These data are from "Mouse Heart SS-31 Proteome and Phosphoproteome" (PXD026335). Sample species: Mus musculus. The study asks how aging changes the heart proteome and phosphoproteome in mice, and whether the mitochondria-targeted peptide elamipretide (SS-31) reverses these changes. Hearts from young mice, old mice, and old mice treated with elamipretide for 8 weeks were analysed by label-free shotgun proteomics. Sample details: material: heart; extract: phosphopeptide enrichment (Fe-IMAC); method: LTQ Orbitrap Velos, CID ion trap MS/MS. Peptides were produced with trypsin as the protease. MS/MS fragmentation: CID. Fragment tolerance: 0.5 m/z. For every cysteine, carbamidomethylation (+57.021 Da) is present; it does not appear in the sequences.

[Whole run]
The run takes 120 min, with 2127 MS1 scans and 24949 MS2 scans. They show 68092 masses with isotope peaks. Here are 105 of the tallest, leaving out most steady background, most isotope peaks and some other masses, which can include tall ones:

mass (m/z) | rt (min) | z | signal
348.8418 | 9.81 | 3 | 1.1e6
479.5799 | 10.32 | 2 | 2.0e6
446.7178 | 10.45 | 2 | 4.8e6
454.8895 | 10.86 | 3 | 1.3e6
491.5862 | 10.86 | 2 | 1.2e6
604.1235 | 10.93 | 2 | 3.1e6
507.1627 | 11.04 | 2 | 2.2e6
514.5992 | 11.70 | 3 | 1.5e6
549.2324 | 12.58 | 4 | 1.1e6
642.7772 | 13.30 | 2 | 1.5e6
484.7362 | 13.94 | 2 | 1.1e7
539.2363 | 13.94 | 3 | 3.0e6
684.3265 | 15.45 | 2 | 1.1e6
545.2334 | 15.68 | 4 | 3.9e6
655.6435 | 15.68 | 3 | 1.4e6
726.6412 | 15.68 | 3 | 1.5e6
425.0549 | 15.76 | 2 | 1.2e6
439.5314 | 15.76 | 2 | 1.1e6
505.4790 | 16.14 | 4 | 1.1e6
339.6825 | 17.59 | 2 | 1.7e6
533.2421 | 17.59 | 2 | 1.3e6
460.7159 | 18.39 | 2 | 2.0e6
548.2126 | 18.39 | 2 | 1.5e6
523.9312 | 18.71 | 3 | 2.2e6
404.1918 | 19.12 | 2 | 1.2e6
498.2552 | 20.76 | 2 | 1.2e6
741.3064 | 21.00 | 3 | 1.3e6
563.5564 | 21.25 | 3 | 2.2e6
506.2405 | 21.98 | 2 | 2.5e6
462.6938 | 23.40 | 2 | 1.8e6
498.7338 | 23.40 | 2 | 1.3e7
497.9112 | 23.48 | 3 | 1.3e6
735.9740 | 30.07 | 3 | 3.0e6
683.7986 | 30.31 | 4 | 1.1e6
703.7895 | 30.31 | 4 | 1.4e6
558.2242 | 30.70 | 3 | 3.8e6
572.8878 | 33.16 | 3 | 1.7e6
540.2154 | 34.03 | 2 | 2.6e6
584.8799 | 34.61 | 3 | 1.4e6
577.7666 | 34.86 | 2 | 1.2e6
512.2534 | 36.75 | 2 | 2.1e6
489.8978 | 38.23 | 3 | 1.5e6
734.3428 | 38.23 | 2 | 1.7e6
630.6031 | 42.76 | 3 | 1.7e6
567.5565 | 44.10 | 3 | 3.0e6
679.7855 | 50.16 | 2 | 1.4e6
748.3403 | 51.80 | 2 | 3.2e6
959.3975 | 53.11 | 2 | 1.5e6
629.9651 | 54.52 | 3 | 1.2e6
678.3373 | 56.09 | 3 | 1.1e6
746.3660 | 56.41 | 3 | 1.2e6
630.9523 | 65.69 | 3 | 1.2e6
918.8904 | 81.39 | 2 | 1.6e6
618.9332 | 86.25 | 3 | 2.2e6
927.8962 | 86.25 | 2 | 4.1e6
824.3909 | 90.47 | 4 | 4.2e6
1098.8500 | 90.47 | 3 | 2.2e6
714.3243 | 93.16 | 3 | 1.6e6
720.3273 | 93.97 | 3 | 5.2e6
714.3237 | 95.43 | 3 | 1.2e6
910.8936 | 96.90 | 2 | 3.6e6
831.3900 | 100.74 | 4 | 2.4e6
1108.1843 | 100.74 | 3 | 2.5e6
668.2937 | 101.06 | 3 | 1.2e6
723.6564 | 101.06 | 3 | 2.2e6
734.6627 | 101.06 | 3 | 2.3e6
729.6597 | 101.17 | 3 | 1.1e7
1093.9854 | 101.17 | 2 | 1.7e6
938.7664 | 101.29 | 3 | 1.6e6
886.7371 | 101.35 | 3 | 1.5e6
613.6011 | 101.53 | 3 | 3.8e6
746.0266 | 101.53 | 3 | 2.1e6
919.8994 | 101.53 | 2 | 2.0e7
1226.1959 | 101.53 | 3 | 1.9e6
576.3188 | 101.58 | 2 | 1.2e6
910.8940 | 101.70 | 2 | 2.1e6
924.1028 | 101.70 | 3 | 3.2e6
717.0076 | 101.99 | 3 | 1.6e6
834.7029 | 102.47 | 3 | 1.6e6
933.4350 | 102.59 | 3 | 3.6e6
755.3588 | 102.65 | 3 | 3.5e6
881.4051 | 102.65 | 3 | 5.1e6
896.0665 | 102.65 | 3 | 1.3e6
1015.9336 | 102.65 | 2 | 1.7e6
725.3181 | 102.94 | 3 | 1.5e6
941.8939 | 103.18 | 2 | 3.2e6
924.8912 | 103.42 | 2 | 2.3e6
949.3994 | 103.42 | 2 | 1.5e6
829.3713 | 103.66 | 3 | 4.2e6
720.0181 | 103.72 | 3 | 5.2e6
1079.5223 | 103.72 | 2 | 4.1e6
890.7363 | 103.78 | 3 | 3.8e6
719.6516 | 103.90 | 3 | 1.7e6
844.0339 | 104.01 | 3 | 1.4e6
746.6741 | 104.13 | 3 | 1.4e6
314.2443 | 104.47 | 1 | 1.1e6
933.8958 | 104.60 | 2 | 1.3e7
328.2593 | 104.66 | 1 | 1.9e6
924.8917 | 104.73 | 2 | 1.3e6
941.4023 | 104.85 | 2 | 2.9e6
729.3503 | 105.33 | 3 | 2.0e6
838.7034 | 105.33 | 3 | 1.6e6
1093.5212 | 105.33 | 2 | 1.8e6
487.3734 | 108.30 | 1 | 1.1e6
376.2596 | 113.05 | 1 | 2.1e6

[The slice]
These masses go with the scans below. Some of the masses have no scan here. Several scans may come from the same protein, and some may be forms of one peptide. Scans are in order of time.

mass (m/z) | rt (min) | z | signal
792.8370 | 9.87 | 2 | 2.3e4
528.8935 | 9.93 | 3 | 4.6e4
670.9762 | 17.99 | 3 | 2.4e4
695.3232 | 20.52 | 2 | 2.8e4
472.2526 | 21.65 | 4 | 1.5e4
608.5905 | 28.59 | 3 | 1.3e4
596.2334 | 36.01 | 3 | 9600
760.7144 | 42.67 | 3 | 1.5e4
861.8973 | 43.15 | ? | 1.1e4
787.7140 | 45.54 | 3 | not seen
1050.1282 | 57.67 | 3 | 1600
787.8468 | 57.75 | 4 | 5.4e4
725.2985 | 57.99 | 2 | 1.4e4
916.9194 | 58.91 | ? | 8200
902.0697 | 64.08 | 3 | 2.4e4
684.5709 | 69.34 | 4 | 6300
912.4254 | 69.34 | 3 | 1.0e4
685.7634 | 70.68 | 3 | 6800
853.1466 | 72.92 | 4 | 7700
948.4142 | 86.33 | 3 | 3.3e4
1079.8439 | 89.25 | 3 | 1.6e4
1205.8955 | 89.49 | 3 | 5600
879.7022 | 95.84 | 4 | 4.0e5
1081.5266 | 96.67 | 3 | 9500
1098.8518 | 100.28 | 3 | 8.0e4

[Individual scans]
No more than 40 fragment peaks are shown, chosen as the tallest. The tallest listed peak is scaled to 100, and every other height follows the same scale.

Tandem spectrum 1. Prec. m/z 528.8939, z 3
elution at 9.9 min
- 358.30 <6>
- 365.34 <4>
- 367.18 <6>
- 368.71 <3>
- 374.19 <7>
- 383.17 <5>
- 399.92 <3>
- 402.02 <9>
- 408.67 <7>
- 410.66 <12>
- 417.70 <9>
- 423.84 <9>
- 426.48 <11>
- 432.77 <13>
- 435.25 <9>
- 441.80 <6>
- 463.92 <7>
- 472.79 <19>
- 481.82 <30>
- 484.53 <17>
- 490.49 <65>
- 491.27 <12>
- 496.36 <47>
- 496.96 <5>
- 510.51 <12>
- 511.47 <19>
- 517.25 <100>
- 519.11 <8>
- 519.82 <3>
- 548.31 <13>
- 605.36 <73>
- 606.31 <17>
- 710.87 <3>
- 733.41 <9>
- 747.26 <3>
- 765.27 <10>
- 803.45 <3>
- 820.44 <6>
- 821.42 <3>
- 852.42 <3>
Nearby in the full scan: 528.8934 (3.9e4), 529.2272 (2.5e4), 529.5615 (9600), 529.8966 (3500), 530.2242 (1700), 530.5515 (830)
Fragment ions:
y_8++: 367.18
b_7++: 383.17
y_9++: 410.66
b_8-H2O++: 417.70
b_9-H3PO4++: 441.80
b_9-H2O++: 481.82
b_9++: 490.49
y_5: 491.27
prec-H3PO4+++: 496.36
b_10++: 519.11
y_6: 548.31
y_7: 605.36
y_7 13C: 606.31
b_15-H2O++: 710.87
y_8: 733.41
b_7-H2O: 747.26
b_7: 765.27
y_9-NH3: 803.45
y_9: 820.44
y_9 13C: 821.42
b_8: 852.42
Call: AS(ph)SHSSQSQGGGSVTK - 0.30; else ASS(ph)HSSQSQGGGSVTK - 0.30; else ASSHS(ph)SQSQGGGSVTK - 0.25; else ASSHSS(ph)QSQGGGSVTK - 0.05
Too few site-determining ions to place the modification firmly.
Source protein: Prelamin-A/C (Lmna, P48678)

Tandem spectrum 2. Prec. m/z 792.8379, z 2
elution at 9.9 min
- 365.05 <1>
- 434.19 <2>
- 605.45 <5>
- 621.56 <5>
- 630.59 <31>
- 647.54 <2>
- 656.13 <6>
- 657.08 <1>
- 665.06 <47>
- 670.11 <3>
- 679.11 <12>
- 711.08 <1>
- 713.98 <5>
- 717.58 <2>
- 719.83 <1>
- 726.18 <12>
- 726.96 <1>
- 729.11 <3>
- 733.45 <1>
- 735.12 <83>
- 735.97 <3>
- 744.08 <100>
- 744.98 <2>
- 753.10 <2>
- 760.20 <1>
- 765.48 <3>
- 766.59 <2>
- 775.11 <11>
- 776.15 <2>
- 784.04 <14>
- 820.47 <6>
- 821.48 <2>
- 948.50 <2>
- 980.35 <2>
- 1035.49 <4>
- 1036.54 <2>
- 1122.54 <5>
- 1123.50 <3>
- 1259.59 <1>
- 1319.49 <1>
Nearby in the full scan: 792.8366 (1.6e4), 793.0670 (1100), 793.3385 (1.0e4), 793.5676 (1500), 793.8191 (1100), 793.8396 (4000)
Fragment ions:
y_7: 605.45
y_13-H2O++: 621.56
y_13++: 630.59
y_14-H3PO4++: 665.06
y_14++: 713.98
prec-H3PO4++: 744.08
b_7: 765.48
b_7 13C: 766.59
prec-H2O++: 784.04
y_9: 820.47
y_9 13C: 821.48
y_10: 948.50
b_9: 980.35
y_11: 1035.49
y_11 13C: 1036.54
y_12: 1122.54
b_14-H2O: 1319.49
Call: ASS(ph)HSSQSQGGGSVTK - 0.75; else AS(ph)SHSSQSQGGGSVTK - 0.20
Too few site-determining ions to place the modification firmly.
Source protein: Prelamin-A/C (Lmna, P48678)

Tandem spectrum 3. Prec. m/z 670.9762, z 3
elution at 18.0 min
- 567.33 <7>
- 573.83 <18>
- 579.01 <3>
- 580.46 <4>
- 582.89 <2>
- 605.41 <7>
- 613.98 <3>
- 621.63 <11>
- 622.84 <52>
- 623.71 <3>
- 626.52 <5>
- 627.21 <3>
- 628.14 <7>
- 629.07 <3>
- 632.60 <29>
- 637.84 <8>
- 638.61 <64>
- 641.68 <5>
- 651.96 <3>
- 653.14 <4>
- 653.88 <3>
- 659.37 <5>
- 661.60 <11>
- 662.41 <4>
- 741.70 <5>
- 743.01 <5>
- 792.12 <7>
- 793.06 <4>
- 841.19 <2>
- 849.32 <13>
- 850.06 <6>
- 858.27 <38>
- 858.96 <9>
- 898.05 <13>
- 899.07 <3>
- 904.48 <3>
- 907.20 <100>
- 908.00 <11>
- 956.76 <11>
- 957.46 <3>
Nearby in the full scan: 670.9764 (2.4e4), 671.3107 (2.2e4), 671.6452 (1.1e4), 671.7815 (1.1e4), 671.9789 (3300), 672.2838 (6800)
Fragment ions:
prec-H3PO4+++: 638.61
b_6: 659.37
y_14++: 849.32
y_15-H3PO4++: 858.27
y_15-H2O++: 898.05
y_15++: 907.20
y_16++: 956.76
Call: VVDDTEPVRQS(ph)SEREGK - 0.50; else VVDDTEPVRQSS(ph)EREGK - 0.45
Too few site-determining ions to place the modification firmly.
Source protein: Isoform 7 of Dystonin (Dst, Q91ZU6-8) (or a close relative)

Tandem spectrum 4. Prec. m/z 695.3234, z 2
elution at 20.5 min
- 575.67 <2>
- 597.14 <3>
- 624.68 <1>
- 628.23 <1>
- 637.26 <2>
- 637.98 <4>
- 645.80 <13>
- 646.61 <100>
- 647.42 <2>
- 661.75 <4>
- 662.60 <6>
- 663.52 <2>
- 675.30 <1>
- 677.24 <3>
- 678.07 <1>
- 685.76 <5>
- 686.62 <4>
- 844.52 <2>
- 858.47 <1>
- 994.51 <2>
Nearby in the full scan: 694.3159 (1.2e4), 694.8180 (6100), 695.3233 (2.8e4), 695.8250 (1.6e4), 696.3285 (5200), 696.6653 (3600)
Fragment ions:
prec-H3PO4++: 646.61
b_9: 858.47
Call: AATTSNPSKFS(ph)AK - 0.75; else AATTSNPS(ph)KFSAK - 0.10
Too few site-determining ions to place the modification firmly.
Source protein: Cysteine and glycine-rich protein 3 (Csrp3, P50462)

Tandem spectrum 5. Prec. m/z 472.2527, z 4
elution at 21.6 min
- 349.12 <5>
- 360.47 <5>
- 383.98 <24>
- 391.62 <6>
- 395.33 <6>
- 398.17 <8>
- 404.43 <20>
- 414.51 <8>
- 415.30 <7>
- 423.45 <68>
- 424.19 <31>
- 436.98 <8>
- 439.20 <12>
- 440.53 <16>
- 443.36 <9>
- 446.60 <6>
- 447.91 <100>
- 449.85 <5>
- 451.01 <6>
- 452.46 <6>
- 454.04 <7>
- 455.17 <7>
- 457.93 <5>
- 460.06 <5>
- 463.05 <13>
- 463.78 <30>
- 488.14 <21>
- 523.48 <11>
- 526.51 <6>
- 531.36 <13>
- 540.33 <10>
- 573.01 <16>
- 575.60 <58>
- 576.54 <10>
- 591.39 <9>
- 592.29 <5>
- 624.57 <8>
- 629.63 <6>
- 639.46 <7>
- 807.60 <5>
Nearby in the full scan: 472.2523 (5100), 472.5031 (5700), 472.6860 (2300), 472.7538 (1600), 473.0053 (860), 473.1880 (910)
Fragment ions:
y_12+++ or b_12-H3PO4+++: 383.98
y_4: 398.17
y_8++: 404.43
b_4-H3PO4: 424.19
prec-H3PO4++++: 447.91
y_15+++: 488.14
b_10-H2O++: 531.36
y_12++ or b_12-H3PO4++: 575.60
b_12++: 624.57
y_8: 807.60
Call: RTS(ph)PSKPSSAPALKPGPK - 0.65; else RTSPS(ph)KPSSAPALKPGPK - 0.15; else RT(ph)SPSKPSSAPALKPGPK - 0.05
Too few site-determining ions to place the modification firmly.
Source protein: Microtubule-associated protein 4 (Map4, P27546)

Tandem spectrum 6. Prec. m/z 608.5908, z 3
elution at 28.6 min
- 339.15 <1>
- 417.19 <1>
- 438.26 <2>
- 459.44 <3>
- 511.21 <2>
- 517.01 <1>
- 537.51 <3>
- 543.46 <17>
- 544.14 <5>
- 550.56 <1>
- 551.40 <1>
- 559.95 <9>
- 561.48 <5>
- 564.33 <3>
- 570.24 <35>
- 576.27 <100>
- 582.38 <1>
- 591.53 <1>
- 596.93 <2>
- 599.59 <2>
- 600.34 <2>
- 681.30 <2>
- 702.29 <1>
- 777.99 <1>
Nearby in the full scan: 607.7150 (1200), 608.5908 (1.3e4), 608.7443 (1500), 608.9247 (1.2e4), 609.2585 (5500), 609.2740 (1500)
Fragment ions:
y_7++: 459.44
prec-H3PO4+++: 576.27
Call: RLS(ph)STS(ph)DIEEKENR - 0.45; else RLSS(ph)TS(ph)DIEEKENR - 0.15; else RLS(ph)S(ph)TSDIEEKENR - 0.10; else RLSST(ph)S(ph)DIEEKENR - 0.05
Too few site-determining ions to place the modification firmly.
Source protein: Protein phosphatase 1 regulatory subunit 12B (Ppp1r12b, Q8BG95)

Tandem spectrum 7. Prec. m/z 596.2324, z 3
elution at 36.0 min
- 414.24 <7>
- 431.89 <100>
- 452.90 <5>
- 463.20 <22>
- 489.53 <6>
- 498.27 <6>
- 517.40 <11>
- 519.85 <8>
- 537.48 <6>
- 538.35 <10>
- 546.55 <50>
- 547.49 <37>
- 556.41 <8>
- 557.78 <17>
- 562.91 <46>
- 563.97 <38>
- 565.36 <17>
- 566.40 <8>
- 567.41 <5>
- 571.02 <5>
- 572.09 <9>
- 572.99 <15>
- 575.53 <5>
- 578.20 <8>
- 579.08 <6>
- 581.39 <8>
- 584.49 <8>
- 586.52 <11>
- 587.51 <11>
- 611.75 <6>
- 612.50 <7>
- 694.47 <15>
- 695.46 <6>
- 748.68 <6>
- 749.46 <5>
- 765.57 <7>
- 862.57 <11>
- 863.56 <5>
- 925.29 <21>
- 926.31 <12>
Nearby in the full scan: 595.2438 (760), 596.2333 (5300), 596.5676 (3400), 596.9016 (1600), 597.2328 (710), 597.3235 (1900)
Fragment ions:
b_9-H3PO4++: 414.24
y_7++: 431.89
y_8++: 489.53
b_11-H3PO4++: 498.27
b_11-H2O++: 538.35
b_12-H3PO4++: 562.91
y_4: 565.36
y_4 13C: 566.40
b_12++: 611.75
y_5: 694.47
y_5 13C: 695.46
y_6: 765.57
y_7: 862.57
y_7 13C: 863.56
b_9: 925.29
b_9 13C: 926.31
Call: GS(ph)HCSGSGDPAEYNLR - 0.35; else GSHCS(ph)GSGDPAEYNLR - 0.30; else GSHCSGS(ph)GDPAEYNLR - 0.25
Too few site-determining ions to place the modification firmly.
Source protein: Prelamin-A/C (Lmna, P48678)

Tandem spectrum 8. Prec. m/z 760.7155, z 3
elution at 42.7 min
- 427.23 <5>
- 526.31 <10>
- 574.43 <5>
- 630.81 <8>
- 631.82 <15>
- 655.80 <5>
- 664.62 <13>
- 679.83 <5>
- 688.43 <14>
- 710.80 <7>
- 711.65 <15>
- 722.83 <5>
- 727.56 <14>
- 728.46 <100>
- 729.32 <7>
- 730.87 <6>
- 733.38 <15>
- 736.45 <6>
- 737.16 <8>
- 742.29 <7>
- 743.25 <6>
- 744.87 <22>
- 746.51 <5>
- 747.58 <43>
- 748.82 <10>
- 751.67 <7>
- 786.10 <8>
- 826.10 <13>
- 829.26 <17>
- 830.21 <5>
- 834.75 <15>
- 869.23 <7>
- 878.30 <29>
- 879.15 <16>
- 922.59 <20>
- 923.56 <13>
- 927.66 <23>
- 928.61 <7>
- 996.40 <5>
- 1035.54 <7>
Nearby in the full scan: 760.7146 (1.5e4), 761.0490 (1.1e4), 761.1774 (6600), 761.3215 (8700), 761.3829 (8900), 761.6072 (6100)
Fragment ions:
b_4: 427.23
b_5: 526.31
y_12++: 574.43
b_13-H3PO4++: 630.81
y_20+++: 664.62
y_21+++: 688.43
y_8-H2O: 736.45
y_16-H3PO4++: 737.16
y_16++: 786.10
y_18-H3PO4++: 829.26
y_17++ or b_18-H3PO4++: 834.75
y_18++ or b_19-H3PO4++: 878.30
y_10: 922.59
y_10 13C: 923.56
y_19++: 927.66
y_20++: 996.40
b_11-H3PO4: 1035.54
Call: FAAHVSPAQGS(ph)PKPAPAASPGVR - 0.50; else FAAHVS(ph)PAQGSPKPAPAASPGVR - 0.30; else FAAHVSPAQGSPKPAPAAS(ph)PGVR - 0.05
Too few site-determining ions to place the modification firmly.
Source protein: Transcription factor EB (Tfeb, Q9R210)

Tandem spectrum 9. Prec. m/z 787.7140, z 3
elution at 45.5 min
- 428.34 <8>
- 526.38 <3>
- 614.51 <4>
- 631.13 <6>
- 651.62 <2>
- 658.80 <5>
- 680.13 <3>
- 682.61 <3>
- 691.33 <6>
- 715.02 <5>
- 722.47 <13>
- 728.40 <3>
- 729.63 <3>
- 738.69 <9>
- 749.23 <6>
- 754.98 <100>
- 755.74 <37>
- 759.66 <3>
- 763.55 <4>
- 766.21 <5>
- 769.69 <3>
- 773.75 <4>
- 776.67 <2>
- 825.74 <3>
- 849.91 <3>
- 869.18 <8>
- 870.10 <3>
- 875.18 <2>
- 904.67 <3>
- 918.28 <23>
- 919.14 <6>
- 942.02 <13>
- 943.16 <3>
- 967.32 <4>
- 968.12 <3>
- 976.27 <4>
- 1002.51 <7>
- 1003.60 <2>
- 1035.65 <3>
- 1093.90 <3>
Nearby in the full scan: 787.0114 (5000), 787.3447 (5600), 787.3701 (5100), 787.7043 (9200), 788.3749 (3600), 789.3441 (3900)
Fragment ions:
y_4: 428.34
b_5: 526.38
y_12++: 614.51
b_13-H3PO4++: 631.13
b_14++: 728.40
y_22+++: 738.69
prec-H3PO4+++: 754.98
y_18++ or b_19-H3PO4++: 918.28
y_10: 1002.51
y_10 13C: 1003.60
Call: FAAHVSPAQGS(ph)PKPAPAAS(ph)PGVR at M+1 - 0.35; else FAAHVS(ph)PAQGSPKPAPAAS(ph)PGVR at M+1 - 0.15
Too few site-determining ions to place the modification firmly.
Source protein: Transcription factor EB (Tfeb, Q9R210), if the peptide is right

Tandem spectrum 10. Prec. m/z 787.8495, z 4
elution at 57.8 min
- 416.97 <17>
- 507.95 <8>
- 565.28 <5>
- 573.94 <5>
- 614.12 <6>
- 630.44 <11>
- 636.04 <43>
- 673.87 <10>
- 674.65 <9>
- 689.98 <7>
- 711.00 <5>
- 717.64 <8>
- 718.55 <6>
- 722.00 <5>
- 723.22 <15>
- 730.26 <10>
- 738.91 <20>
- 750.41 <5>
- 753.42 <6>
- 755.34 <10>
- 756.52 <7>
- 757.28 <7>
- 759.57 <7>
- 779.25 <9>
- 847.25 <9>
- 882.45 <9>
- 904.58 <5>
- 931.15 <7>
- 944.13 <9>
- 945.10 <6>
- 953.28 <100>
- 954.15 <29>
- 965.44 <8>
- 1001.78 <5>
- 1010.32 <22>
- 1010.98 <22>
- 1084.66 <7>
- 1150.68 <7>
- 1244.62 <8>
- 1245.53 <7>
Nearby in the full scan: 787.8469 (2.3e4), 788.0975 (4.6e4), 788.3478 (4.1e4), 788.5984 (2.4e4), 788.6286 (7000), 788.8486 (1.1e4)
Fragment ions:
y_7++: 416.97
b_10-H3PO4++: 573.94
y_16+++: 636.04
y_17+++: 673.87
b_6: 753.42
y_14++: 847.25
b_7: 882.45
y_15++: 904.58
y_16-H2O++: 944.13
y_16++: 953.28
b_8-H2O or y_24+++: 965.44
y_17++: 1010.32
b_10: 1244.62
b_10 13C: 1245.53
Call: RVS(ph)VCAETFNPDEEEEDNDPRVVHPK - 0.85
Source protein: cAMP-dependent protein kinase type II-alpha regulatory subunit (Prkar2a, P12367)

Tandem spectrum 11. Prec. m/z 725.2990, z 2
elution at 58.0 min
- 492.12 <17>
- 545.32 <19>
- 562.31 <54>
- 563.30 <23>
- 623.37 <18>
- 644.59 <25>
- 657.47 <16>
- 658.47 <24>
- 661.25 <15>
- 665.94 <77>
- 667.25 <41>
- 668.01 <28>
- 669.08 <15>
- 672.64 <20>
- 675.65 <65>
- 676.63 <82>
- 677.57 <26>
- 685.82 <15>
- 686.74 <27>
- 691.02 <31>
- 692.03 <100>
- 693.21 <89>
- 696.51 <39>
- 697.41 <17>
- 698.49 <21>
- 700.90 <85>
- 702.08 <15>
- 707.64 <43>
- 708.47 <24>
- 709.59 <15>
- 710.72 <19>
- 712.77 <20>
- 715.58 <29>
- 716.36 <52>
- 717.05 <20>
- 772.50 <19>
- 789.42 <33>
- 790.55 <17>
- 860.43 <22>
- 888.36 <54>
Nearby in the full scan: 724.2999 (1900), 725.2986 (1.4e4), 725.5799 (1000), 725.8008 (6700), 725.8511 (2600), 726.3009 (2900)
Fragment ions:
y_5: 562.31
b_6: 661.25
prec-H3PO4++: 676.63
prec-H2O++: 716.36
y_7: 789.42
y_7 13C: 790.55
y_8: 860.43
b_8: 888.36
Call: SSTS(ph)FANIQENAT - 0.40; else SS(ph)TSFANIQENAT - 0.25; else SST(ph)SFANIQENAT - 0.10; else S(ph)STSFANIQENAT - 0.10
Too few site-determining ions to place the modification firmly.
Source protein: Osteopetrosis-associated transmembrane protein 1 (Ostm1, Q8BGT0)

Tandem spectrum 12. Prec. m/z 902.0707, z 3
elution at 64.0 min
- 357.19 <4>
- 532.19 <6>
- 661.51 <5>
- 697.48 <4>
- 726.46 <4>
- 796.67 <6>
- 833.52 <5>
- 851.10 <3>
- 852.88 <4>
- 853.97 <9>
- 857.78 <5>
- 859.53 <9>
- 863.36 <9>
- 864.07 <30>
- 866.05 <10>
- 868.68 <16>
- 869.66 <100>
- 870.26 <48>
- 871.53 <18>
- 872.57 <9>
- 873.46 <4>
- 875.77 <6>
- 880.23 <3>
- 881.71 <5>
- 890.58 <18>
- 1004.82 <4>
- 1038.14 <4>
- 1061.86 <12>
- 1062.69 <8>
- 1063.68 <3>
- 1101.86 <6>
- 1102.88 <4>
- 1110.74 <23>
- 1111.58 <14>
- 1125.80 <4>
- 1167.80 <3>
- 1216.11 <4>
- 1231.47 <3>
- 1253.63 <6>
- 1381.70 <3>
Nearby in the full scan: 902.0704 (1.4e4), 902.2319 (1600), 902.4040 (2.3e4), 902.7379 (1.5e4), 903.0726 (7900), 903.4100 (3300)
Fragment ions:
b_3: 357.19
y_5: 661.51
b_6: 697.48
b_13++: 726.46
y_23+++: 859.53
b_17-H3PO4++: 868.68
prec-H3PO4+++: 869.66
y_7: 871.53
y_7 13C: 872.57
y_16-H2O++: 881.71
y_16++: 890.58
y_18++: 1004.82
b_20-H3PO4++: 1038.14
y_20-H3PO4++ or y_19++: 1061.86
y_20++: 1110.74
y_21-H3PO4++: 1125.80
b_22++: 1216.11
y_22++: 1231.47
y_11: 1253.63
y_13: 1381.70
Call: (ac)-SNLKPDVEHCTGAGTGS(ph)PLEEEVR - 0.85; else (ac)-SNLKPDVEHCTGAGT(ph)GSPLEEEVR - 0.10
Too few site-determining ions to place the modification firmly.
Source protein: RNA-binding protein with multiple splicing 2 (Rbpms2, Q8VC52)

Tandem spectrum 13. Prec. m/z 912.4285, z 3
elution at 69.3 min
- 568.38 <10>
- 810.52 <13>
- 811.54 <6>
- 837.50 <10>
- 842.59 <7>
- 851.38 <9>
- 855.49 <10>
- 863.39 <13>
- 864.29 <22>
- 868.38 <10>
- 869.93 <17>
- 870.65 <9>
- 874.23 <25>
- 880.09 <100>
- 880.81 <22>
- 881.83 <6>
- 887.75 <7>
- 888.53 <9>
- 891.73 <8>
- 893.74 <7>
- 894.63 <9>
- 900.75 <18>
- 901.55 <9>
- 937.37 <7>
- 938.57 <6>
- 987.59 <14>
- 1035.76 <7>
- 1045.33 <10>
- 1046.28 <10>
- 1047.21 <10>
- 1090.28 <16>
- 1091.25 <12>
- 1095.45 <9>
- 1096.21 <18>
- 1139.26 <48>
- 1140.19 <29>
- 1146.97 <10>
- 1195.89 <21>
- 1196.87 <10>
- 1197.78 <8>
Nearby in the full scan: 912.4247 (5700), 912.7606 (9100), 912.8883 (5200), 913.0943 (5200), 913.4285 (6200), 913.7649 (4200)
Fragment ions:
y_5: 568.38
y_7 or b_9: 863.39
y_23+++: 869.93
prec-H3PO4+++: 880.09
y_17++: 987.59
b_20-H3PO4++: 1035.76
y_18++: 1045.33
y_20-H3PO4++: 1090.28
y_19++: 1095.45
y_20++: 1139.26
y_21++: 1195.89
Call: GAGCLSTDTGEHLGLQFQQS(ph)PKPAR - 0.90
Source protein: Cysteine and glycine-rich protein 3 (Csrp3, P50462)

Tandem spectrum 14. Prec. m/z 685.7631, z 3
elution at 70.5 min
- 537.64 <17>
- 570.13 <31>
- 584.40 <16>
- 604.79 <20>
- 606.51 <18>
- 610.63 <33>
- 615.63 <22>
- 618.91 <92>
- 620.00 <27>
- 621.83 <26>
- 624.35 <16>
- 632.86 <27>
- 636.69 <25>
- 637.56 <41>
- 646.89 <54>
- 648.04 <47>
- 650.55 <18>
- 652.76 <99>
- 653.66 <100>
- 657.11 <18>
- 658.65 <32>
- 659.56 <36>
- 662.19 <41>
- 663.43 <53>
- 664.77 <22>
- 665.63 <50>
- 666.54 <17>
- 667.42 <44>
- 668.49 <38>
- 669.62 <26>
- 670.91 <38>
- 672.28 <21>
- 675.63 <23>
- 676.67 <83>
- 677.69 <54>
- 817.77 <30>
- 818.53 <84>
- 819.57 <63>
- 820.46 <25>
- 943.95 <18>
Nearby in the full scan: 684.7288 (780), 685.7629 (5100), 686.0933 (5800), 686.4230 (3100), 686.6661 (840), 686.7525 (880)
Fragment ions: no ion series assigned
Call: not identified

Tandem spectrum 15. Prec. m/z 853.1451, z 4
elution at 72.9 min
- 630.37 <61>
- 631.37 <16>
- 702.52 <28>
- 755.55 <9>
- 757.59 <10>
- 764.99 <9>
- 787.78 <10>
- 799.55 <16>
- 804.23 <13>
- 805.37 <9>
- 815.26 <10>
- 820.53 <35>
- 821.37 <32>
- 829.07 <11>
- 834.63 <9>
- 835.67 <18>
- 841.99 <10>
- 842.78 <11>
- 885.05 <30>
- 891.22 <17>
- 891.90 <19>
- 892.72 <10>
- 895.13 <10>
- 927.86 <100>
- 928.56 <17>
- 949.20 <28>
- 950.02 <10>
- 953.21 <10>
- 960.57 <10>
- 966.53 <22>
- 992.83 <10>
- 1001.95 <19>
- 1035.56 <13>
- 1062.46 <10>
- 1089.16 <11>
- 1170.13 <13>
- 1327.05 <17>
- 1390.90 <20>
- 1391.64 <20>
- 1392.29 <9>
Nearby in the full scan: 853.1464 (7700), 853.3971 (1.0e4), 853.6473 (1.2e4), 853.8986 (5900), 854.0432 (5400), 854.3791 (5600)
Fragment ions:
y_5: 630.37
y_5 13C: 631.37
y_7: 829.07
b_15++: 834.63
b_25+++: 885.05
b_16++: 891.22
b_17++: 949.20
b_9: 1089.16
b_26++: 1390.90
Call: RLSLT(ph)PDPEKGEPPALDPESQGGEAQPPECK - 0.55; else RLS(ph)LTPDPEKGEPPALDPESQGGEAQPPECK - 0.30
Too few site-determining ions to place the modification firmly.
Source protein: FK506-binding protein 15 (Fkbp15, Q6P9Q6)

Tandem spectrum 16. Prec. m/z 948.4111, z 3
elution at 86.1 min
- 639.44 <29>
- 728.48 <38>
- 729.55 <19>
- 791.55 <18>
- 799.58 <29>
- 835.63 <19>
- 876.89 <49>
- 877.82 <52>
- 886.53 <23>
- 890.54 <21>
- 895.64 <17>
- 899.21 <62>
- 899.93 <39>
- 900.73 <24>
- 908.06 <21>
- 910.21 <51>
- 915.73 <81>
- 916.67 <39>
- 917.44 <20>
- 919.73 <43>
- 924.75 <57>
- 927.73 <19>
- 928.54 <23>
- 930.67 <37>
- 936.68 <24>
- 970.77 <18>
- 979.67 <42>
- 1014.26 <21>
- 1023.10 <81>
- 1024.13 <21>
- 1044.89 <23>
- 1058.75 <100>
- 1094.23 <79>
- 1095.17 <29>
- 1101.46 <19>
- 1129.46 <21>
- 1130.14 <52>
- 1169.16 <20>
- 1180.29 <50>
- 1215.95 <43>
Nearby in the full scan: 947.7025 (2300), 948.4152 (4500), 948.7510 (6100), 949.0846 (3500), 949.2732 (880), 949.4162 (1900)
Fragment ions:
b_8-H2O: 639.44
b_9: 728.48
b_9 13C: 729.55
y_9: 791.55
b_10: 799.58
b_11: 886.53
prec-H3PO4+++: 915.73
y_23-H3PO4++: 930.67
y_23++: 979.67
y_24++: 1023.10
y_25++: 1058.75
y_26++: 1094.23
b_14 or y_27++: 1129.46
y_28++: 1180.29
y_29++: 1215.95
Call: (ac)-AASAAATAAASAATAASAASGS(ph)PGSGEGSAGGEK - 0.50; else (ac)-AASAAATAAASAATAASAAS(ph)GSPGSGEGSAGGEK - 0.15; else (ac)-AASAAATAAASAATAAS(ph)AASGSPGSGEGSAGGEK - 0.10; else (ac)-AASAAATAAASAATAASAASGSPGS(ph)GEGSAGGEK - 0.05
Too few site-determining ions to place the modification firmly.
Source protein: Transcription intermediary factor 1-beta (Trim28, Q62318), if the peptide is right

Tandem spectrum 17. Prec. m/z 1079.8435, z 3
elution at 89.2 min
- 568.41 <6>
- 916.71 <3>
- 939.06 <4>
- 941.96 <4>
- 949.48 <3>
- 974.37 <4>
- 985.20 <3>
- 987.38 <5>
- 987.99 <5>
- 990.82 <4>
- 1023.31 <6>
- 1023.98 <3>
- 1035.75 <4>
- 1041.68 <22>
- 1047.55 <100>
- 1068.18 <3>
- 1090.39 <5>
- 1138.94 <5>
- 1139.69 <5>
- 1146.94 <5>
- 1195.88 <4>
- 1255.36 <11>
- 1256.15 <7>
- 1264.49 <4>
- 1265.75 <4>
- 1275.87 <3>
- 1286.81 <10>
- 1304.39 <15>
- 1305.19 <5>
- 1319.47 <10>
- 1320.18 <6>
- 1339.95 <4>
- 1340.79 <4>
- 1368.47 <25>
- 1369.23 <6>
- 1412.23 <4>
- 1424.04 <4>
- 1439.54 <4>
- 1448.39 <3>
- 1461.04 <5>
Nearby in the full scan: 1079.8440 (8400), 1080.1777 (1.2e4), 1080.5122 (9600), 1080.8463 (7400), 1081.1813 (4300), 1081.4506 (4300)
Against scan 13, the neutral mass is about 502.24 Da heavier. Shared peaks include that scan's y_5, y_20++ and y_21++.
Fragment ions:
y_5: 568.41
b_21-H2O++: 1041.68
prec-H3PO4+++: 1047.55
y_20++: 1138.94
y_21++: 1195.88
y_23-H3PO4++: 1255.36
b_13: 1264.49
y_22++: 1275.87
b_25-H3PO4++: 1286.81
y_23++: 1304.39
y_25-H3PO4++: 1319.47
y_25++: 1368.47
Call: IGFGQGAGCLSTDTGEHLGLQFQQS(ph)PKPAR - 0.80; else IGFGQGAGCLSTDT(ph)GEHLGLQFQQSPKPAR - 0.10
Too few site-determining ions to place the modification firmly.
Source protein: Cysteine and glycine-rich protein 3 (Csrp3, P50462)

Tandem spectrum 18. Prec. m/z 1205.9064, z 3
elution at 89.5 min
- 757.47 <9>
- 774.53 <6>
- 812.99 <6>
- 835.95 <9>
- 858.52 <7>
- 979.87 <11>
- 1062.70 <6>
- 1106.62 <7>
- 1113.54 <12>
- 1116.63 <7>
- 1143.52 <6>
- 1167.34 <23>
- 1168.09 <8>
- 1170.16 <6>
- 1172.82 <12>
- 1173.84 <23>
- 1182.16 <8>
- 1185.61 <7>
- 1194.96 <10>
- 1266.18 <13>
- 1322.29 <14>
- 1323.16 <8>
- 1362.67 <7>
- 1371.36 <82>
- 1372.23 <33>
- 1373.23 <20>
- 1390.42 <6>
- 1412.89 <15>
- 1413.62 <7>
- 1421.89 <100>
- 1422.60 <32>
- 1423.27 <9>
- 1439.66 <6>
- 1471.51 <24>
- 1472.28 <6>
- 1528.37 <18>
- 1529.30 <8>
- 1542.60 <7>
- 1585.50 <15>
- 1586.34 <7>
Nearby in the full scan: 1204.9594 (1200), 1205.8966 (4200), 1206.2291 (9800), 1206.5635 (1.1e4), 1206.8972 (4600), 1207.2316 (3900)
Fragment ions:
b_7-NH3: 757.47
b_7: 774.53
y_15++: 835.95
y_8: 858.52
y_18++ or y_19-H3PO4++: 979.87
y_11: 1113.54
b_11 or y_32+++: 1172.82
y_23++: 1266.18
y_25-H3PO4++: 1322.29
y_25++: 1371.36
b_13-NH3: 1413.62
y_26++: 1421.89
y_27-H3PO4++: 1422.60
y_27++: 1471.51
y_28++: 1528.37
y_14: 1542.60
y_29++: 1585.50
Call: VAEFNNVTPLSEEEVTSVKDM(ox)S(ph)PSAETEAPLAK - 0.80
Source protein: Microtubule-associated protein 4 (Map4, P27546), if the peptide is right

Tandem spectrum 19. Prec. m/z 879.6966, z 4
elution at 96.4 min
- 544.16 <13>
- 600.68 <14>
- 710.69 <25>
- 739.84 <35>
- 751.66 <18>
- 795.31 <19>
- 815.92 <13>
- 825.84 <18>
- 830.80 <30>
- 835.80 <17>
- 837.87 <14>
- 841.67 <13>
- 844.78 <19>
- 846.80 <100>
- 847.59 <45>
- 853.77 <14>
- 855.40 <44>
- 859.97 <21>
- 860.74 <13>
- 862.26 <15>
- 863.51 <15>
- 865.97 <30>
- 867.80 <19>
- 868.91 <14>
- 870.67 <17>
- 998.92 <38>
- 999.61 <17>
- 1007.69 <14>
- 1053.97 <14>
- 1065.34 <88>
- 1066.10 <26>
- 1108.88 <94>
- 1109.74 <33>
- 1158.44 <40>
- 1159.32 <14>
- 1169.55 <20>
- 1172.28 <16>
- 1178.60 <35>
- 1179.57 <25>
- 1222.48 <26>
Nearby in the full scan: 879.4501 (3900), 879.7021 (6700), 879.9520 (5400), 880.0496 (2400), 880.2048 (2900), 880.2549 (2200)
Fragment ions:
b_7-NH3 or y_6-NH3: 751.66
b_8: 825.84
b_15++: 830.80
prec-H3PO4++++: 855.40
y_7: 867.80
y_20++: 1158.44
Call: IVTIQRGGS(ph)AHNCGQLKVGHVILEVNGQT(ph)LR at M+1 - 0.35; else IVT(ph)IQRGGSAHNCGQLKVGHVILEVNGQT(ph)LR at M+1 - 0.15
Too few site-determining ions to place the modification firmly.
Source protein: Whirlin (Whrn, Q80VW5), if the peptide is right

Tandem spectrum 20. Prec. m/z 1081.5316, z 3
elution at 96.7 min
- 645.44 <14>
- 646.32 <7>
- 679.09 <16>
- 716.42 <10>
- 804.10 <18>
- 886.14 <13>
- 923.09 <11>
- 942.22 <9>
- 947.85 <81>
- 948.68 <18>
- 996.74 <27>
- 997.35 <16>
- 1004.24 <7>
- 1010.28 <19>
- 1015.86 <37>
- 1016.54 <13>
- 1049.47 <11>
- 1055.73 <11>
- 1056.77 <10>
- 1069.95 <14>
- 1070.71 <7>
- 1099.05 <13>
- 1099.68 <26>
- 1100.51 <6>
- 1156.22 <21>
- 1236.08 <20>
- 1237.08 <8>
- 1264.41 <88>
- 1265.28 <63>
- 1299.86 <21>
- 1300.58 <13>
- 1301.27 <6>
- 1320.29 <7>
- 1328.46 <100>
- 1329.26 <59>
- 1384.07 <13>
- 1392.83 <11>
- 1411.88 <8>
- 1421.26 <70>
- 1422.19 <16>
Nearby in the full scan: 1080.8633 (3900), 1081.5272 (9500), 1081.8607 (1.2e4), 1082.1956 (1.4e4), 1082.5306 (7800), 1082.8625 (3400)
Fragment ions:
b_7: 645.44
b_7 13C: 646.32
y_12++: 679.09
b_8: 716.42
y_14++: 804.10
y_25+++: 886.14
y_17++ or y_27+++: 947.85
y_28+++ or y_18-NH3++: 996.74
y_29+++: 1015.86
y_19++: 1055.73
y_20++: 1099.05
y_22++: 1236.08
y_23++: 1264.41
y_11 or y_24++: 1299.86
y_25++: 1328.46
y_27-H2O++: 1411.88
Call: (fo)-GIGFGQGAGCLSTDTGEHLGLQFQQSPKPAR - 0.35
Source protein: Cysteine and glycine-rich protein 3 (Csrp3, P50462), if the peptide is right

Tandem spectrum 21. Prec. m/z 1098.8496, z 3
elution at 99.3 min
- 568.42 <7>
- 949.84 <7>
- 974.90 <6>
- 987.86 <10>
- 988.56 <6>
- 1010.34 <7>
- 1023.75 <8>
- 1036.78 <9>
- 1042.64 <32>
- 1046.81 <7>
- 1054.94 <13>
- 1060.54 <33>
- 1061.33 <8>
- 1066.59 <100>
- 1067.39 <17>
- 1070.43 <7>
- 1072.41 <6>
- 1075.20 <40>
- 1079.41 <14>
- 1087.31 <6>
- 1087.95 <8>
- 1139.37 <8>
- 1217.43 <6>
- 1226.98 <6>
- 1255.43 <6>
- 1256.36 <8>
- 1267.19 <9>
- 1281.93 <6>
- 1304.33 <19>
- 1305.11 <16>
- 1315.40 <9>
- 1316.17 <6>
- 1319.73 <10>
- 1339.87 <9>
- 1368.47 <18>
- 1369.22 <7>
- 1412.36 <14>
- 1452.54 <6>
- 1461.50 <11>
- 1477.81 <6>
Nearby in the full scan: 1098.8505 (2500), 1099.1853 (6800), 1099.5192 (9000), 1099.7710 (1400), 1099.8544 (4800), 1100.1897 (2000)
Relative to scan 13, the neutral mass is about 559.26 Da heavier. The peaks in common include that scan's y_5, y_17++ and y_20++.
Fragment ions:
y_5: 568.42
y_17++: 987.86
y_29+++: 1042.64
y_19-H3PO4++: 1046.81
prec-H3PO4+++: 1066.59
b_22++: 1079.41
y_20++: 1139.37
y_22-H3PO4++: 1226.98
y_23-H3PO4++: 1255.43
y_23++: 1304.33
b_26-H3PO4++: 1315.40
y_24++: 1339.87
y_25++: 1368.47
Call: GIGFGQGAGCLSTDTGEHLGLQFQQS(ph)PKPAR - 0.80
Source protein: Cysteine and glycine-rich protein 3 (Csrp3, P50462), if the peptide is right

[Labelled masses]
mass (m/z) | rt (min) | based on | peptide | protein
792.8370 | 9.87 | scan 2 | ASS(ph)HSSQSQGGGSVTK (site uncertain) | Lmna
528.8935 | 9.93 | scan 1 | AS(ph)SHSSQSQGGGSVTK (site uncertain) | Lmna
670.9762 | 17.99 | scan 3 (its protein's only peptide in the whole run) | VVDDTEPVRQS(ph)SEREGK (site uncertain) | Dst (or a close relative) (rests on one peptide)
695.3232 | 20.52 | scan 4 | AATTSNPSKFS(ph)AK (site uncertain) | Csrp3
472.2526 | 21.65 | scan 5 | RTS(ph)PSKPSSAPALKPGPK (site uncertain) | Map4
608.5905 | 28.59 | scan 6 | RLS(ph)STS(ph)DIEEKENR (site uncertain) | Ppp1r12b
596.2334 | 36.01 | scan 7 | GS(ph)HCSGSGDPAEYNLR (site uncertain) | Lmna
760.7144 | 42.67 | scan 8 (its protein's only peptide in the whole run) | FAAHVSPAQGS(ph)PKPAPAASPGVR (site uncertain) | Tfeb (rests on one peptide)
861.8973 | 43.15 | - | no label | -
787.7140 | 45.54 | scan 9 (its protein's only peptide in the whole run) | FAAHVSPAQGS(ph)PKPAPAAS(ph)PGVR at M+1 (only a guess) | Tfeb, if the peptide is right (rests on one peptide)
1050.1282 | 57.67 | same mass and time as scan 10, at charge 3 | RVS(ph)VCAETFNPDEEEEDNDPRVVHPK | Prkar2a
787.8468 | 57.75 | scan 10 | RVS(ph)VCAETFNPDEEEEDNDPRVVHPK | Prkar2a
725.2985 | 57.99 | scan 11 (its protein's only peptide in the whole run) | SSTS(ph)FANIQENAT (site uncertain) | Ostm1 (rests on one peptide)
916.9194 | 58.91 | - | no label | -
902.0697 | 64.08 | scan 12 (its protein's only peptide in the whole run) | (ac)-SNLKPDVEHCTGAGTGS(ph)PLEEEVR (site uncertain) | Rbpms2 (rests on one peptide)
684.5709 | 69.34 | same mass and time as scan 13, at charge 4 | GAGCLSTDTGEHLGLQFQQS(ph)PKPAR | Csrp3
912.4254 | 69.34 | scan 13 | GAGCLSTDTGEHLGLQFQQS(ph)PKPAR | Csrp3
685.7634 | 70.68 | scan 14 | no label | -
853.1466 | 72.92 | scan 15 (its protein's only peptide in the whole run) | RLSLT(ph)PDPEKGEPPALDPESQGGEAQPPECK (site uncertain) | Fkbp15 (rests on one peptide)
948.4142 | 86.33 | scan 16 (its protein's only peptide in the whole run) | (ac)-AASAAATAAASAATAASAASGS(ph)PGSGEGSAGGEK (uncertain) | Trim28, if the peptide is right (rests on one peptide)
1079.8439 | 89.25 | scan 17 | IGFGQGAGCLSTDTGEHLGLQFQQS(ph)PKPAR (site uncertain) | Csrp3
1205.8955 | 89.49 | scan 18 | VAEFNNVTPLSEEEVTSVKDM(ox)S(ph)PSAETEAPLAK (uncertain) | Map4, if the peptide is right
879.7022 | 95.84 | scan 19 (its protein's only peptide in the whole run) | IVTIQRGGS(ph)AHNCGQLKVGHVILEVNGQT(ph)LR at M+1 (only a guess) | Whrn, if the peptide is right (rests on one peptide)
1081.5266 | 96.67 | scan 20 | (fo)-GIGFGQGAGCLSTDTGEHLGLQFQQSPKPAR (only a guess) | Csrp3, if the peptide is right
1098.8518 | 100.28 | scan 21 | GIGFGQGAGCLSTDTGEHLGLQFQQS(ph)PKPAR (uncertain) | Csrp3, if the peptide is right

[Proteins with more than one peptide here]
- Scans 1, 2 and 7: 2 peptides of Prelamin-A/C (Lmna, P48678). These scans cover residues 402-417 and 569-584 of its 665 residues.
- Scans 4, 13 and 17: 3 peptides of Cysteine and glycine-rich protein 3 (Csrp3, P50462). These scans cover residues 71-113 of its 194 residues. Scans 20 and 21 may belong here too.